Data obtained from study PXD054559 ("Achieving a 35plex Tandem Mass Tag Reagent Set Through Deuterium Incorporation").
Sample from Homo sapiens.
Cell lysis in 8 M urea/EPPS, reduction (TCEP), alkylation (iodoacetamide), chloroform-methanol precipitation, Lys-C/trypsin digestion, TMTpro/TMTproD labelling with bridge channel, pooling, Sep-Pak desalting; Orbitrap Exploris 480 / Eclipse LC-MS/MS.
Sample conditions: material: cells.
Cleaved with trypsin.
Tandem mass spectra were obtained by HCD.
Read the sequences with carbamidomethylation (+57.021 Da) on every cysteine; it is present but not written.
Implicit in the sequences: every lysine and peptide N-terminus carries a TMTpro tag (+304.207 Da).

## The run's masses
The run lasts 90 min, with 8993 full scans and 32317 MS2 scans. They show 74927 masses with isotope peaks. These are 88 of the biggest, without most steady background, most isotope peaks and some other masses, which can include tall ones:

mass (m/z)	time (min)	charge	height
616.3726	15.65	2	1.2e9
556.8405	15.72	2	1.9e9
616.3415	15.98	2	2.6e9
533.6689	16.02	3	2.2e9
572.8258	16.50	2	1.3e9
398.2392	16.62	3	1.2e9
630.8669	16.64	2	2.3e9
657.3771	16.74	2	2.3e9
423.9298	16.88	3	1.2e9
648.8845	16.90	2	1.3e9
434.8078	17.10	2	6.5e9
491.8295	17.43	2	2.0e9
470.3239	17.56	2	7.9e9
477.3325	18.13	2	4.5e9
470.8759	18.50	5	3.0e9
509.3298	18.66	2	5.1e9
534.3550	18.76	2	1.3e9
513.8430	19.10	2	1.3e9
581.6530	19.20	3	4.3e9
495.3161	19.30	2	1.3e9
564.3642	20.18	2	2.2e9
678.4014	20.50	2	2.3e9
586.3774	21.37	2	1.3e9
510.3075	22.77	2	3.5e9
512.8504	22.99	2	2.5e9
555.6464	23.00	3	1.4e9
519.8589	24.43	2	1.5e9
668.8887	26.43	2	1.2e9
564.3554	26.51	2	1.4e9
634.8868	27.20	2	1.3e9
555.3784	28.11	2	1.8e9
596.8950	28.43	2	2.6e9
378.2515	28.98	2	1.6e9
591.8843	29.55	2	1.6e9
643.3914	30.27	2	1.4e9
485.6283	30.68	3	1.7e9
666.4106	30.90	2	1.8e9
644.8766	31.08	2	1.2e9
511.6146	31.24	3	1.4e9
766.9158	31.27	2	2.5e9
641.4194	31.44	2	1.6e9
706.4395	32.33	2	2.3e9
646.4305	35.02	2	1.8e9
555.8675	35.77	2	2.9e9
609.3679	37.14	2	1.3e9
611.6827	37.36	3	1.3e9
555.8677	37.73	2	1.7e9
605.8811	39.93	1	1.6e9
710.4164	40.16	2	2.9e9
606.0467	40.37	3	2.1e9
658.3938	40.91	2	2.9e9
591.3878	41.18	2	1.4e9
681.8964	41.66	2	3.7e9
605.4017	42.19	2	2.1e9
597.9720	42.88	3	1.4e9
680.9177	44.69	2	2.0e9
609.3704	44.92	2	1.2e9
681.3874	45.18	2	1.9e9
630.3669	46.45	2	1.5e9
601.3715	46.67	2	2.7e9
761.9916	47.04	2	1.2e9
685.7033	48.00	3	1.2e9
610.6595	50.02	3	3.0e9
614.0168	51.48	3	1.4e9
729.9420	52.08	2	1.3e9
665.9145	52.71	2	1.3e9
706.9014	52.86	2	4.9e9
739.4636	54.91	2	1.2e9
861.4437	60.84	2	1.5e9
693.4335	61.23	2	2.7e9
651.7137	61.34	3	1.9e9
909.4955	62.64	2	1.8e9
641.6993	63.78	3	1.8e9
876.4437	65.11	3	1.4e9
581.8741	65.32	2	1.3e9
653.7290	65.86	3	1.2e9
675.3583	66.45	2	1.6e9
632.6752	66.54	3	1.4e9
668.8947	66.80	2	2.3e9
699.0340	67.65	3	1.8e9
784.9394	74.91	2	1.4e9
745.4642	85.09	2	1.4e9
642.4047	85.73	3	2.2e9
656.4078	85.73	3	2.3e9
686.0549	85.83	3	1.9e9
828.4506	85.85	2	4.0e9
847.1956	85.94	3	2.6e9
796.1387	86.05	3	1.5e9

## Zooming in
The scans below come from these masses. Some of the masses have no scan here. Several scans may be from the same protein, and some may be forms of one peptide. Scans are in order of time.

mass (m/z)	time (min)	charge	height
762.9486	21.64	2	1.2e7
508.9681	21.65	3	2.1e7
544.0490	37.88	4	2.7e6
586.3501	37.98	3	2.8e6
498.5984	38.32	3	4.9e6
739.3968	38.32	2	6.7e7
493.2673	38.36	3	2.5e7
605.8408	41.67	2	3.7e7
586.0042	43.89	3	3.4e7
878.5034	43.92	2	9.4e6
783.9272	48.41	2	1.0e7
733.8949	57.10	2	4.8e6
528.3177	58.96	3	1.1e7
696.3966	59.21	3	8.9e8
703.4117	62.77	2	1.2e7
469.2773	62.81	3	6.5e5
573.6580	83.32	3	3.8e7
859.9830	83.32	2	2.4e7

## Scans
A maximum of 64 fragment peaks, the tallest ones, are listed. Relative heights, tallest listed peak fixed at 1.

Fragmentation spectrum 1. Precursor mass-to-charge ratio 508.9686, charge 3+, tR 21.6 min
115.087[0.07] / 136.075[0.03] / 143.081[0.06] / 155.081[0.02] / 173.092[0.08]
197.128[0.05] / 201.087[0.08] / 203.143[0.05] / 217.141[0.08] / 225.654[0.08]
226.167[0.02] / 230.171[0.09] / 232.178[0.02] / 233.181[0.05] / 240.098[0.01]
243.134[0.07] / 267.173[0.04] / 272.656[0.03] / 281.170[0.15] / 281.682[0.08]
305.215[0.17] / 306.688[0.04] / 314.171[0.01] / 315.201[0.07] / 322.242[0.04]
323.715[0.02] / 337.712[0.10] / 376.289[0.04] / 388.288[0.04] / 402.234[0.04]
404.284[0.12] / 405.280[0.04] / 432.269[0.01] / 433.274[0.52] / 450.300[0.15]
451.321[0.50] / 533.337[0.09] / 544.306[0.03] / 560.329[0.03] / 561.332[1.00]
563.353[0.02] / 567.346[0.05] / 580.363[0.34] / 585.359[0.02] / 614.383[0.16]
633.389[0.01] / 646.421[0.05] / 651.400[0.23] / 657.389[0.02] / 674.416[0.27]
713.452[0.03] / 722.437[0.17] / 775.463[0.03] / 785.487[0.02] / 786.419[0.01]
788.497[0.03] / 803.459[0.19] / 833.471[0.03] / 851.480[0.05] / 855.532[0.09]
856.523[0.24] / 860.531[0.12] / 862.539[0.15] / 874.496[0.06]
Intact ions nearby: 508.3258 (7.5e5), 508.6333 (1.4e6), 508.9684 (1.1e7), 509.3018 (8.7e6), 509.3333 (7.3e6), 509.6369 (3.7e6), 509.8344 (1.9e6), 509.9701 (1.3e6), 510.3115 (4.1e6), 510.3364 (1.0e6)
Marked peaks: 451.321 is y_1; 226.167 is y_1^2+; 580.363 is y_2; 651.400 is y_3; 722.437 is y_4; 851.480 is y_5; 433.274 is b_1; 561.332 is b_2; 674.416 is b_3; 803.459 is b_4; 874.496 is b_5; 281.682 is y_2-H2O^2+; 633.389 is y_3-H2O; 833.471 is y_5-H2O; 544.306 is b_2-NH3; 657.389 is b_3-NH3; 405.280 is a_1; 533.337 is a_2; 646.421 is a_3; 775.463 is a_4; 115.087 is internal AA-CO; 143.081 is internal AA; 173.092 is internal EA-CO; 201.087 is internal EA; 243.134 is internal LE; 314.171 is internal LEA; 305.215 is intact tag
Peptide: QQLEAAEK
Confidence: very strong
Source protein: CAP-Gly domain-containing linker protein 1 (CLIP1, P30622)

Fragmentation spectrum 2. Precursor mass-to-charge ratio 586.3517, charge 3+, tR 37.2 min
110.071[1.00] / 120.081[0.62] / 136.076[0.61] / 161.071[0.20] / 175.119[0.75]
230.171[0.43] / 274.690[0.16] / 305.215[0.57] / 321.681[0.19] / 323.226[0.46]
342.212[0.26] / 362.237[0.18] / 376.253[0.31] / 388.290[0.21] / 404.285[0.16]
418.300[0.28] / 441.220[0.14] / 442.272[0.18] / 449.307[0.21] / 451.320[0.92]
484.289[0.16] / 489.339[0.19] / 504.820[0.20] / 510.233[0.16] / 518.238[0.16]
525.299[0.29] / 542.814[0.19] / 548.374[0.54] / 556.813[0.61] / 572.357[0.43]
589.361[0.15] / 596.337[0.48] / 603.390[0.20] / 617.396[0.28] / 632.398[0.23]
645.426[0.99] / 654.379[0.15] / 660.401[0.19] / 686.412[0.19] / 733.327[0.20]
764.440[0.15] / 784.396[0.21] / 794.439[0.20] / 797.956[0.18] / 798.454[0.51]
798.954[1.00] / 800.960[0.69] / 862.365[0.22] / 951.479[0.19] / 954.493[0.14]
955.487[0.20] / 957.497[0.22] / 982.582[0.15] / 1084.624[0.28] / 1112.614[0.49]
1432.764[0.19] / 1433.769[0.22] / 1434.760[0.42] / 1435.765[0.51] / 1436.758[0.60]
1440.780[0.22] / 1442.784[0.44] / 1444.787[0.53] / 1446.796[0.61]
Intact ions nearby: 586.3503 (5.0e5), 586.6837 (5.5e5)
Marked peaks: 451.320 is y_1; 548.374 is y_2; 274.690 is y_2^2+; 645.426 is y_3; 376.253 is b_1; 603.390 is b_3; 1112.614 is b_7; 556.813 is b_7^2+; 342.212 is b_4-NH3^2+; 596.337 is b_8-H2O^2+; 1084.624 is a_7; 510.233 is internal PPWE; 305.215 is intact tag
Peptide: AARPPWEPPK
Confidence: strong
Source protein: Ribonuclease 3 (DROSHA, Q9NRR4)

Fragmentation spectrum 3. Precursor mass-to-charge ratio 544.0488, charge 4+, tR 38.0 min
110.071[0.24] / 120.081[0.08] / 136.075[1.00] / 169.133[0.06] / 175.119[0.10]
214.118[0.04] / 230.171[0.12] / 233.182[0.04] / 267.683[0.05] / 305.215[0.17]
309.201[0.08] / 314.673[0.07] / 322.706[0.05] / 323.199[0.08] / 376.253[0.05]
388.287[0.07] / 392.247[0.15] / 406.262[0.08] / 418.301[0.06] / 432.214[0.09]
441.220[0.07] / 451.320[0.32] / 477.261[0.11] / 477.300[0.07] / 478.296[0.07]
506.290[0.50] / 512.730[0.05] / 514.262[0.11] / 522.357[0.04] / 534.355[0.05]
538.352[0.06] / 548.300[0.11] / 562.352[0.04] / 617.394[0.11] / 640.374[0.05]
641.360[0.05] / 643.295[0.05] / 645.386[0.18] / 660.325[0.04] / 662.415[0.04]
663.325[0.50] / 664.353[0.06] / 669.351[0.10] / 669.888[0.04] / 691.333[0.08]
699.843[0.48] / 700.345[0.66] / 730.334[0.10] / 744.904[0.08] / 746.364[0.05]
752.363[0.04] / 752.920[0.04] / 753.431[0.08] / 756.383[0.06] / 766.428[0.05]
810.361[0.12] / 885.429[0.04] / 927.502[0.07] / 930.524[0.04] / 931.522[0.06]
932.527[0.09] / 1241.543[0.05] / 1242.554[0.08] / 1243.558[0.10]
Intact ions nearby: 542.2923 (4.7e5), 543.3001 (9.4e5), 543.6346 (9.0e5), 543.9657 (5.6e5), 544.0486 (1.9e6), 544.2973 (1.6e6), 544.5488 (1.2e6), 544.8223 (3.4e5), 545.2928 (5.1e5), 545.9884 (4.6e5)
Marked peaks: 451.320 is y_1; 534.355 is y_2; 267.683 is y_2^2+; 662.415 is y_3; 752.920 is y_10^2+; 392.247 is b_1; 506.290 is b_2; 669.351 is b_3; 756.383 is b_4; 885.429 is b_5; 699.843 is b_9^2+; 645.386 is y_3-NH3; 322.706 is y_3-H2O^2+; 323.199 is y_3-NH3^2+; 691.333 is b_9-NH3^2+; 478.296 is a_2; 641.360 is a_3; 514.262 is internal LRED; 136.075 is immonium Y; 305.215 is intact tag; 700.345 is b_9^2+ M+1
Peptide: SNYSELREDIQT[-18.0106]K
Confidence: strong
Source protein: LINE-1 retrotransposable element ORF1 protein (L1RE1, Q9UN81)

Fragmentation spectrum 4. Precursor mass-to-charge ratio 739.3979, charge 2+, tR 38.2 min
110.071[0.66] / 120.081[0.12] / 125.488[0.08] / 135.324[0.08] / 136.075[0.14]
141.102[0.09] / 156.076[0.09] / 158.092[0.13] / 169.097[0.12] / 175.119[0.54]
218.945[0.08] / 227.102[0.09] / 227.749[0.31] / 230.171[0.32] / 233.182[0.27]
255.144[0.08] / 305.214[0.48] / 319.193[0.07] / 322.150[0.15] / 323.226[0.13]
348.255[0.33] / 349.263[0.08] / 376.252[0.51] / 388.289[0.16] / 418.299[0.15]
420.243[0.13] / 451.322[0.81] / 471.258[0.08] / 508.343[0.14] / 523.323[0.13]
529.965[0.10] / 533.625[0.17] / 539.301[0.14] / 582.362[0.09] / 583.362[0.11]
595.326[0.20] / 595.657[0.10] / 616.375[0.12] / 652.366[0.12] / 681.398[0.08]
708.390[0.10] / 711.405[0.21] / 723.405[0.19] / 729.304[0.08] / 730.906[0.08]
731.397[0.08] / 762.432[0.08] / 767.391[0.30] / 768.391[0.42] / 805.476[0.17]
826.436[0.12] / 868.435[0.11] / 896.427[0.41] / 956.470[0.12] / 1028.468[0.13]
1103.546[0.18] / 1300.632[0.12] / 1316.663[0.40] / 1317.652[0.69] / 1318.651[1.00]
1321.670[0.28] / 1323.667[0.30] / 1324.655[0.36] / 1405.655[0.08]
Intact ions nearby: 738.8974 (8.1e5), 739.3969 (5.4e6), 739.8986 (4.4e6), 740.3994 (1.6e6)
Marked peaks: 451.322 is y_1; 582.362 is y_2; 711.405 is y_3; 826.436 is y_4; 376.252 is b_1; 523.323 is b_2; 652.366 is b_3; 767.391 is b_4; 896.427 is b_5; 348.255 is a_1; 868.435 is a_5; 120.081 is immonium F; 305.214 is intact tag
Peptide: AFEDEMK
Confidence: very strong
Source protein: eIF5-mimic protein 1 (BZW2, Q9Y6E2)

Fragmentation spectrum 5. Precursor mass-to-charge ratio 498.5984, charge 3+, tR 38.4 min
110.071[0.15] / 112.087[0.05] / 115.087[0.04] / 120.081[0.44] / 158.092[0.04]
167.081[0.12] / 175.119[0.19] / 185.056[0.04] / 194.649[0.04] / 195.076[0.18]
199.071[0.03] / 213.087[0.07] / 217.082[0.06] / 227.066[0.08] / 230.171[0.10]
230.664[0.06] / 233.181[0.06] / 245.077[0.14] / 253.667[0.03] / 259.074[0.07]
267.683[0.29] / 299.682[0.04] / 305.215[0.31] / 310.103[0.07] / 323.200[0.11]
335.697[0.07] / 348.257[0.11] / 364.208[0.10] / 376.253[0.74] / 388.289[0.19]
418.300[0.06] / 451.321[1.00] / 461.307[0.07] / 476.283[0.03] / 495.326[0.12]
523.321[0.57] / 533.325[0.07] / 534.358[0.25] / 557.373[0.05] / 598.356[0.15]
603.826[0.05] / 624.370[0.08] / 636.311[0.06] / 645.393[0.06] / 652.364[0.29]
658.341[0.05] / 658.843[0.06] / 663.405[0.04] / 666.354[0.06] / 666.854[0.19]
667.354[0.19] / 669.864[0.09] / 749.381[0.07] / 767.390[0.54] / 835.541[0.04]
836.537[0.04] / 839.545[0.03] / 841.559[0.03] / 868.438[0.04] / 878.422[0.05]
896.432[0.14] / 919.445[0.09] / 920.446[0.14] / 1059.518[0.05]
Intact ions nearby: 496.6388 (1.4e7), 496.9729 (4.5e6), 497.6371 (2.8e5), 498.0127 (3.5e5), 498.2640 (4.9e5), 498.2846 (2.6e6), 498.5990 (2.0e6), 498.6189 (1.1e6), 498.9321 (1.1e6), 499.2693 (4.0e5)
Compared with scan 4, this peptide measures about 15.99 Da heavier. Recurring here: that scan's b_1, b_2, b_3, b_4, b_5 and y_1. Moved by the same mass: scan 4's y_2 to 598.356.
Marked peaks: 451.321 is y_1; 598.356 is y_2; 299.682 is y_2^2+; 364.208 is y_3^2+; 376.253 is b_1; 523.321 is b_2; 652.364 is b_3; 767.390 is b_4; 896.432 is b_5; 534.358 is y_2-CH4SO; 267.683 is y_2-CH4SO^2+; 663.405 is y_3-CH4SO; 749.381 is b_4-H2O; 878.422 is b_5-H2O; 348.257 is a_1; 495.326 is a_2; 624.370 is a_3; 868.438 is a_5; 217.082 is internal ED-CO; 227.066 is internal ED-H2O; 245.077 is internal ED; 120.081 is immonium F; 305.215 is intact tag
Peptide: AFEDEM[+15.9949]K
Confidence: very strong
Source protein: eIF5-mimic protein 1 (BZW2, Q9Y6E2)

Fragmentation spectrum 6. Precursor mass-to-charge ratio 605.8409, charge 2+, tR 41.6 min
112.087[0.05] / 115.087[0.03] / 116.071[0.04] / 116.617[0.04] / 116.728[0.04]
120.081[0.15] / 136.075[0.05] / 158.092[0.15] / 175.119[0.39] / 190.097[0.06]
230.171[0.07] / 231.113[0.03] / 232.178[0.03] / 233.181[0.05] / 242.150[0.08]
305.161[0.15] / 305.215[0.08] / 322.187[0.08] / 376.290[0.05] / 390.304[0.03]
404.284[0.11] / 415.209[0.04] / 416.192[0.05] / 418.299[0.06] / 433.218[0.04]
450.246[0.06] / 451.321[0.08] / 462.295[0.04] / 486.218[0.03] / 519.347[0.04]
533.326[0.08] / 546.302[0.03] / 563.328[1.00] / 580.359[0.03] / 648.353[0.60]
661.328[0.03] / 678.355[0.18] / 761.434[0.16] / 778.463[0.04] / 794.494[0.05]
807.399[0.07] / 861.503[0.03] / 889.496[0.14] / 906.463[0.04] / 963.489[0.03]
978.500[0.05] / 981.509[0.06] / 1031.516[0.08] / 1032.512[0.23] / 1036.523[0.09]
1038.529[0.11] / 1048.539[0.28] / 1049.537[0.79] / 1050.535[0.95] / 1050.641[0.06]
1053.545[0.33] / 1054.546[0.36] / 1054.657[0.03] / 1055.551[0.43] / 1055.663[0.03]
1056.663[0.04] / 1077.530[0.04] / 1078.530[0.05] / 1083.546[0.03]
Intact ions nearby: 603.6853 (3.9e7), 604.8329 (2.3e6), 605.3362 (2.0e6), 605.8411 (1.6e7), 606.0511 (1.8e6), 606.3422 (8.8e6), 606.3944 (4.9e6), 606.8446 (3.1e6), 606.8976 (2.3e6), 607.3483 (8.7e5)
Marked peaks: 175.119 is y_1; 322.187 is y_2; 450.246 is y_3; 563.328 is y_4; 678.355 is y_5; 807.399 is y_6; 404.284 is b_1; 533.326 is b_2; 648.353 is b_3; 761.434 is b_4; 889.496 is b_5; 158.092 is y_1-NH3; 305.161 is y_2-NH3; 433.218 is y_3-NH3; 546.302 is y_4-NH3; 661.328 is y_5-NH3; 376.290 is a_1; 861.503 is a_5; 486.218 is internal EDLQ; 112.087 is immonium R-NH3; 120.081 is immonium F; 305.215 is intact tag
Peptide: VEDLQFR
Confidence: very strong
Source protein: CAP-Gly domain-containing linker protein 1 (CLIP1, P30622) (or a close relative)

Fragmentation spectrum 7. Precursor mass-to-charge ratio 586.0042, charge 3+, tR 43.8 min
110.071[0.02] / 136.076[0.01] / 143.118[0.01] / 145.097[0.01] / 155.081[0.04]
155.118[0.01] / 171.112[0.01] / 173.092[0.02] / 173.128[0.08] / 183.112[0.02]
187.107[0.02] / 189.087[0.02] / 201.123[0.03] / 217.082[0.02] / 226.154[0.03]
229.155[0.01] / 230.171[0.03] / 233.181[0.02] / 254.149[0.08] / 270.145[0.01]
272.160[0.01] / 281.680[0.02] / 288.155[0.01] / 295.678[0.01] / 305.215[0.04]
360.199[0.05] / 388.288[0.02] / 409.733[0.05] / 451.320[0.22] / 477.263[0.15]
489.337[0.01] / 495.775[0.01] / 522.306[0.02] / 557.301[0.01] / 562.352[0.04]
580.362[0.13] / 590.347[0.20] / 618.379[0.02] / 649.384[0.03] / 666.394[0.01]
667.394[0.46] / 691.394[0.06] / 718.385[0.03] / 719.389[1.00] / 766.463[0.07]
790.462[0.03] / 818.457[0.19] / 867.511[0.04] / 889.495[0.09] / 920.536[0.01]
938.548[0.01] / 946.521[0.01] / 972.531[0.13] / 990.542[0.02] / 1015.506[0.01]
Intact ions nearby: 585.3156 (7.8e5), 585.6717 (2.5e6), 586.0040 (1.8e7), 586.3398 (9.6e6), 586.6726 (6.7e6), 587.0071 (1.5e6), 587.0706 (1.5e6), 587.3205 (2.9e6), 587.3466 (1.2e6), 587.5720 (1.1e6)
Marked peaks: 451.320 is y_1; 580.362 is y_2; 667.394 is y_3; 766.463 is y_4; 867.511 is y_5; 938.548 is y_6; 477.263 is b_2; 590.347 is b_3; 719.389 is b_4; 818.457 is b_5; 889.495 is b_6; 990.542 is b_7; 281.680 is y_2-H2O^2+; 649.384 is y_3-H2O; 920.536 is y_6-H2O; 972.531 is b_7-H2O; 562.352 is a_3; 691.394 is a_4; 790.462 is a_5; 143.118 is internal VA-CO; 145.097 is internal AT-CO; 155.081 is internal AT-H2O; 171.112 is internal VA; 173.092 is internal AT; 173.128 is internal TV-CO; 183.112 is internal TV-H2O; 187.107 is internal VS; 189.087 is internal SE-CO; 201.123 is internal TV; 217.082 is internal SE; 254.149 is internal VAT-H2O; 270.145 is internal TVS-H2O; 272.160 is internal VAT; 288.155 is internal TVS; 305.215 is intact tag
Peptide: GDLEVATVSEK
Confidence: very strong
Source protein: a variant or close relative of CAP-Gly domain-containing linker protein 1 (CLIP1, P30622)

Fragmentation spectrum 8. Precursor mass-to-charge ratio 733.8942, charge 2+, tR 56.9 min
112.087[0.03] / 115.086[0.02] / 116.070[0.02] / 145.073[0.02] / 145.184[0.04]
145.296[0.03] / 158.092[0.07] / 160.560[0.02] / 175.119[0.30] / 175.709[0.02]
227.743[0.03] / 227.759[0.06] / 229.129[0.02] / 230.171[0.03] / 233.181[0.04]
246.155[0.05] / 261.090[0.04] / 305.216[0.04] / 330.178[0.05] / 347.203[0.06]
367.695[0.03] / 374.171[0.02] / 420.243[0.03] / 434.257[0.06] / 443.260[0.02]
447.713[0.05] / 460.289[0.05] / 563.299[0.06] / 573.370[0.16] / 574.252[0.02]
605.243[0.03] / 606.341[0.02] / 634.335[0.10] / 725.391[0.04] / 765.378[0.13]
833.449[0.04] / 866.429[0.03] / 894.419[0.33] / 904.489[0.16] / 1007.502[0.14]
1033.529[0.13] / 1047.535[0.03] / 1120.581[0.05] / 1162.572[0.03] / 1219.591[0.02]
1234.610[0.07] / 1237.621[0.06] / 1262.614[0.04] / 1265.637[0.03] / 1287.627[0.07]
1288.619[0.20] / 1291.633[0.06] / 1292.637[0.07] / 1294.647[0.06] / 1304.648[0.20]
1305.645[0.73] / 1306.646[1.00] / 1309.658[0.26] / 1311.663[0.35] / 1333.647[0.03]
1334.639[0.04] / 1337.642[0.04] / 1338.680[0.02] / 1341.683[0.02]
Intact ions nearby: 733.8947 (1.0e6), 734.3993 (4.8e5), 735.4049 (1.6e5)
Marked peaks: 175.119 is y_1; 246.155 is y_2; 347.203 is y_3; 460.289 is y_4; 573.370 is y_5; 833.449 is y_7; 904.489 is y_8; 1033.529 is y_9; 434.257 is b_1; 563.299 is b_2; 634.335 is b_3; 765.378 is b_4; 894.419 is b_5; 1007.502 is b_6; 1120.581 is b_7; 158.092 is y_1-NH3; 229.129 is y_2-NH3; 330.178 is y_3-NH3; 443.260 is y_4-NH3; 606.341 is a_3; 866.429 is a_5; 374.171 is internal MEI; 112.087 is immonium R-NH3; 305.216 is intact tag
Peptide: EEAMEILTAR
Confidence: very strong
Source protein: SPATS2-like protein (SPATS2L, Q9NUQ6)

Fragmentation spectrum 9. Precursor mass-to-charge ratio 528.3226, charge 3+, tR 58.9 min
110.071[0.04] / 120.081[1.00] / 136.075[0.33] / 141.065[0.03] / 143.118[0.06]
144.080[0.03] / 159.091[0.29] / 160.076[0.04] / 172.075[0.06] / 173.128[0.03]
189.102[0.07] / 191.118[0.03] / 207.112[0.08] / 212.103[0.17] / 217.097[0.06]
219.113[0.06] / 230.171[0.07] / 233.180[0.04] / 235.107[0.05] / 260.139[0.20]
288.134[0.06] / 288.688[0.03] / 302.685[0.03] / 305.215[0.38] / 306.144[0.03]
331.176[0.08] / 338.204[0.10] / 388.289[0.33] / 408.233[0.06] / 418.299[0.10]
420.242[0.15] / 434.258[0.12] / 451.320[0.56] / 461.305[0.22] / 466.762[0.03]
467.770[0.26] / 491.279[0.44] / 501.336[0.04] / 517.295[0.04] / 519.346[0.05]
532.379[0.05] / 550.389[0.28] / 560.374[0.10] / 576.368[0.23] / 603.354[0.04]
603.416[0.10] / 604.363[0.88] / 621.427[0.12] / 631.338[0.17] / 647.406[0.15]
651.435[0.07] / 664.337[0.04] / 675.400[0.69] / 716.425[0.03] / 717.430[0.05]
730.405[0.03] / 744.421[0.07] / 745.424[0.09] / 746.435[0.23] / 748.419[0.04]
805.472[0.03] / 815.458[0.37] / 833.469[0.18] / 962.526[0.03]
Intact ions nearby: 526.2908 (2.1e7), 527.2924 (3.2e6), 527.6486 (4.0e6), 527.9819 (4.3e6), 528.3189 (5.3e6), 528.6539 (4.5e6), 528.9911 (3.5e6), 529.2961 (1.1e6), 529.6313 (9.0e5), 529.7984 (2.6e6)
Marked peaks: 451.320 is y_1; 550.389 is y_2; 621.427 is y_3; 434.258 is b_1; 491.279 is b_2; 604.363 is b_3; 675.400 is b_4; 746.435 is b_5; 815.458 is b_6; 962.526 is b_7; 532.379 is y_2-H2O; 603.416 is y_3-H2O; 576.368 is a_3; 647.406 is a_4; 141.065 is internal AS[-18.0106]; 189.102 is internal S[-18.0106]F-CO; 191.118 is internal FA-CO; 212.103 is internal AAS[-18.0106]; 217.097 is internal S[-18.0106]F; 219.113 is internal FA; 288.134 is internal AS[-18.0106]F; 120.081 is immonium F; 305.215 is intact tag
Peptide: EGIAAS[-18.0106]FAVK
Confidence: moderate
Source protein: eIF5-mimic protein 1 (BZW2, Q9Y6E2), if the peptide is right

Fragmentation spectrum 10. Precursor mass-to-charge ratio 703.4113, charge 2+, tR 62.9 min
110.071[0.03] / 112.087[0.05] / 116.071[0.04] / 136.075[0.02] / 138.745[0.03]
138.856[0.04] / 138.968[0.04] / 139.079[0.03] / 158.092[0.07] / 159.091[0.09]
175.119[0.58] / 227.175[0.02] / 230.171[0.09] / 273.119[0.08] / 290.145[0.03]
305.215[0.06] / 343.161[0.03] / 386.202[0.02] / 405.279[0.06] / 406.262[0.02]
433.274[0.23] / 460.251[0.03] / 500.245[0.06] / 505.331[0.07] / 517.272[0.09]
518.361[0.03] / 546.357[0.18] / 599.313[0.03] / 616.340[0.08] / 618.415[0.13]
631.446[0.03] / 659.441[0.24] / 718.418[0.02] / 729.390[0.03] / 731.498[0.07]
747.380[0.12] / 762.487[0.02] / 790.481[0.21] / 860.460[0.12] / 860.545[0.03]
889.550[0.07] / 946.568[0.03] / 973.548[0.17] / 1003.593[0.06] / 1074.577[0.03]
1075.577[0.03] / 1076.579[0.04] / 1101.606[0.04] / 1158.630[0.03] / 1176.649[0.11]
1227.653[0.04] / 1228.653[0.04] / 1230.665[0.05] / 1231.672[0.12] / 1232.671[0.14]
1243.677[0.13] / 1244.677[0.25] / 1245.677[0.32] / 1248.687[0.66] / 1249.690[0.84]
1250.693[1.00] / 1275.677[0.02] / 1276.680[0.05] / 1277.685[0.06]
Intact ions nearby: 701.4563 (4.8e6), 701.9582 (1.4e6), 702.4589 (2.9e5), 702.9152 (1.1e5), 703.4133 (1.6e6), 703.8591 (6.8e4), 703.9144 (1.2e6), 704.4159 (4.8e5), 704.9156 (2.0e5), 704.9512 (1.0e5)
Marked peaks: 175.119 is y_1; 290.145 is y_2; 460.251 is y_4; 517.272 is y_5; 616.340 is y_6; 747.380 is y_7; 860.460 is y_8; 973.548 is y_9; 433.274 is b_1; 546.357 is b_2; 659.441 is b_3; 790.481 is b_4; 889.550 is b_5; 946.568 is b_6; 1003.593 is b_7; 158.092 is y_1-NH3; 273.119 is y_2-NH3; 386.202 is y_3-NH3; 500.245 is y_5-NH3; 599.313 is y_6-NH3; 405.279 is a_1; 518.361 is a_2; 631.446 is a_3; 762.487 is a_4; 343.161 is internal GGLD; 112.087 is immonium R-NH3; 305.215 is intact tag
Peptide: QLLMVGGLDR
Confidence: very strong
Source protein: Aspartate--tRNA ligase, mitochondrial (DARS2, Q6PI48)

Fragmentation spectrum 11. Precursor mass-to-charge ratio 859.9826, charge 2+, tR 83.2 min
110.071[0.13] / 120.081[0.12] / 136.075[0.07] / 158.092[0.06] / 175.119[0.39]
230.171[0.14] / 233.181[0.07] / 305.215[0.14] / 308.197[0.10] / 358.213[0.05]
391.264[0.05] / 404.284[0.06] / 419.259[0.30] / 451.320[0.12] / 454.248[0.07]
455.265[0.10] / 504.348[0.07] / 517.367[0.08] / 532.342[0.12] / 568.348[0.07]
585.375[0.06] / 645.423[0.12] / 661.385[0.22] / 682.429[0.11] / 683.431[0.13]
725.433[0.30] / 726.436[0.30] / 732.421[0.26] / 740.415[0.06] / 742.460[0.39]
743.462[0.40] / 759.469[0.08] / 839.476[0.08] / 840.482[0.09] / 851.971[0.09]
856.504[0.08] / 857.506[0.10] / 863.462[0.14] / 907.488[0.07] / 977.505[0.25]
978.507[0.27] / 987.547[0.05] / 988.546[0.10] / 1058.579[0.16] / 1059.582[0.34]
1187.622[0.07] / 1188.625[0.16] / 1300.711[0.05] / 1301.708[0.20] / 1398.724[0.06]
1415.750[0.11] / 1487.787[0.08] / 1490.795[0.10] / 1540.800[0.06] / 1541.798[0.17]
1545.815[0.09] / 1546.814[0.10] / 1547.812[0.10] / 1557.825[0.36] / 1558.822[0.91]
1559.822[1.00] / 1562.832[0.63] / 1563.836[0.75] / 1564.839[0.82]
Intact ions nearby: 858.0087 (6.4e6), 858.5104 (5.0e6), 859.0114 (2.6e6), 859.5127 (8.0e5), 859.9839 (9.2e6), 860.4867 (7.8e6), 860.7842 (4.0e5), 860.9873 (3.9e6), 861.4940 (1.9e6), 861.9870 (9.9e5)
Marked peaks: 175.119 is y_1; 742.460 is y_6; 856.504 is y_7; 987.547 is y_8; 1058.579 is y_9; 1187.622 is y_10; 1300.711 is y_11; 419.259 is b_1; 532.342 is b_2; 661.385 is b_3; 732.421 is b_4; 863.462 is b_5; 977.505 is b_6; 158.092 is y_1-NH3; 725.433 is y_6-NH3; 839.476 is y_7-NH3; 391.264 is a_1; 504.348 is a_2; 308.197 is internal PPL; 358.213 is internal PLF; 455.265 is internal PPLF; 568.348 is internal PPLFL; 120.081 is immonium F; 305.215 is intact tag; 978.507 is b_6 M+1
Peptide: NLEAMNPPLFLR
Confidence: very strong
Source protein: Ubiquitin conjugation factor E4 A (UBE4A, Q14139)

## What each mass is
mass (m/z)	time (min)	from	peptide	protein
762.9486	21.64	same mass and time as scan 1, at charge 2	QQLEAAEK	CLIP1
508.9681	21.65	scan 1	QQLEAAEK	CLIP1
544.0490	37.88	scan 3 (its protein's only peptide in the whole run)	SNYSELREDIQT[-18.0106]K	L1RE1 (rests on one peptide)
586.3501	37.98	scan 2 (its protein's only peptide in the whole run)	AARPPWEPPK	DROSHA (rests on one peptide)
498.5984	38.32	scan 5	AFEDEM[+15.9949]K	BZW2
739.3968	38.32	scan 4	AFEDEMK	BZW2
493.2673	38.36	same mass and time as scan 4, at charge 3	AFEDEMK	BZW2
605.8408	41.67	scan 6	VEDLQFR	CLIP1 (or a close relative)
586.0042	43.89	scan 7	GDLEVATVSEK	a variant or close relative of CLIP1
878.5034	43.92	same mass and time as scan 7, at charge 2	GDLEVATVSEK	a variant or close relative of CLIP1
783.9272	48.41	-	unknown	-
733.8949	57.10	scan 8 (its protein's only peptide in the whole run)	EEAMEILTAR	SPATS2L (rests on one peptide)
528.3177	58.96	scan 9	EGIAAS[-18.0106]FAVK (uncertain)	BZW2, if the peptide is right
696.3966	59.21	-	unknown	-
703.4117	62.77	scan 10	QLLMVGGLDR	DARS2
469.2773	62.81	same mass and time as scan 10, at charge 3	QLLMVGGLDR	DARS2
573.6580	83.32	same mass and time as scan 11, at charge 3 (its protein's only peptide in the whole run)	NLEAMNPPLFLR	UBE4A (rests on one peptide)
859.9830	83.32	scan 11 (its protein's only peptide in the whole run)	NLEAMNPPLFLR	UBE4A (rests on one peptide)

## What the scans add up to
- Scans 1, 6 and 7: 3 peptides of CAP-Gly domain-containing linker protein 1 (CLIP1, P30622) or of its close relatives.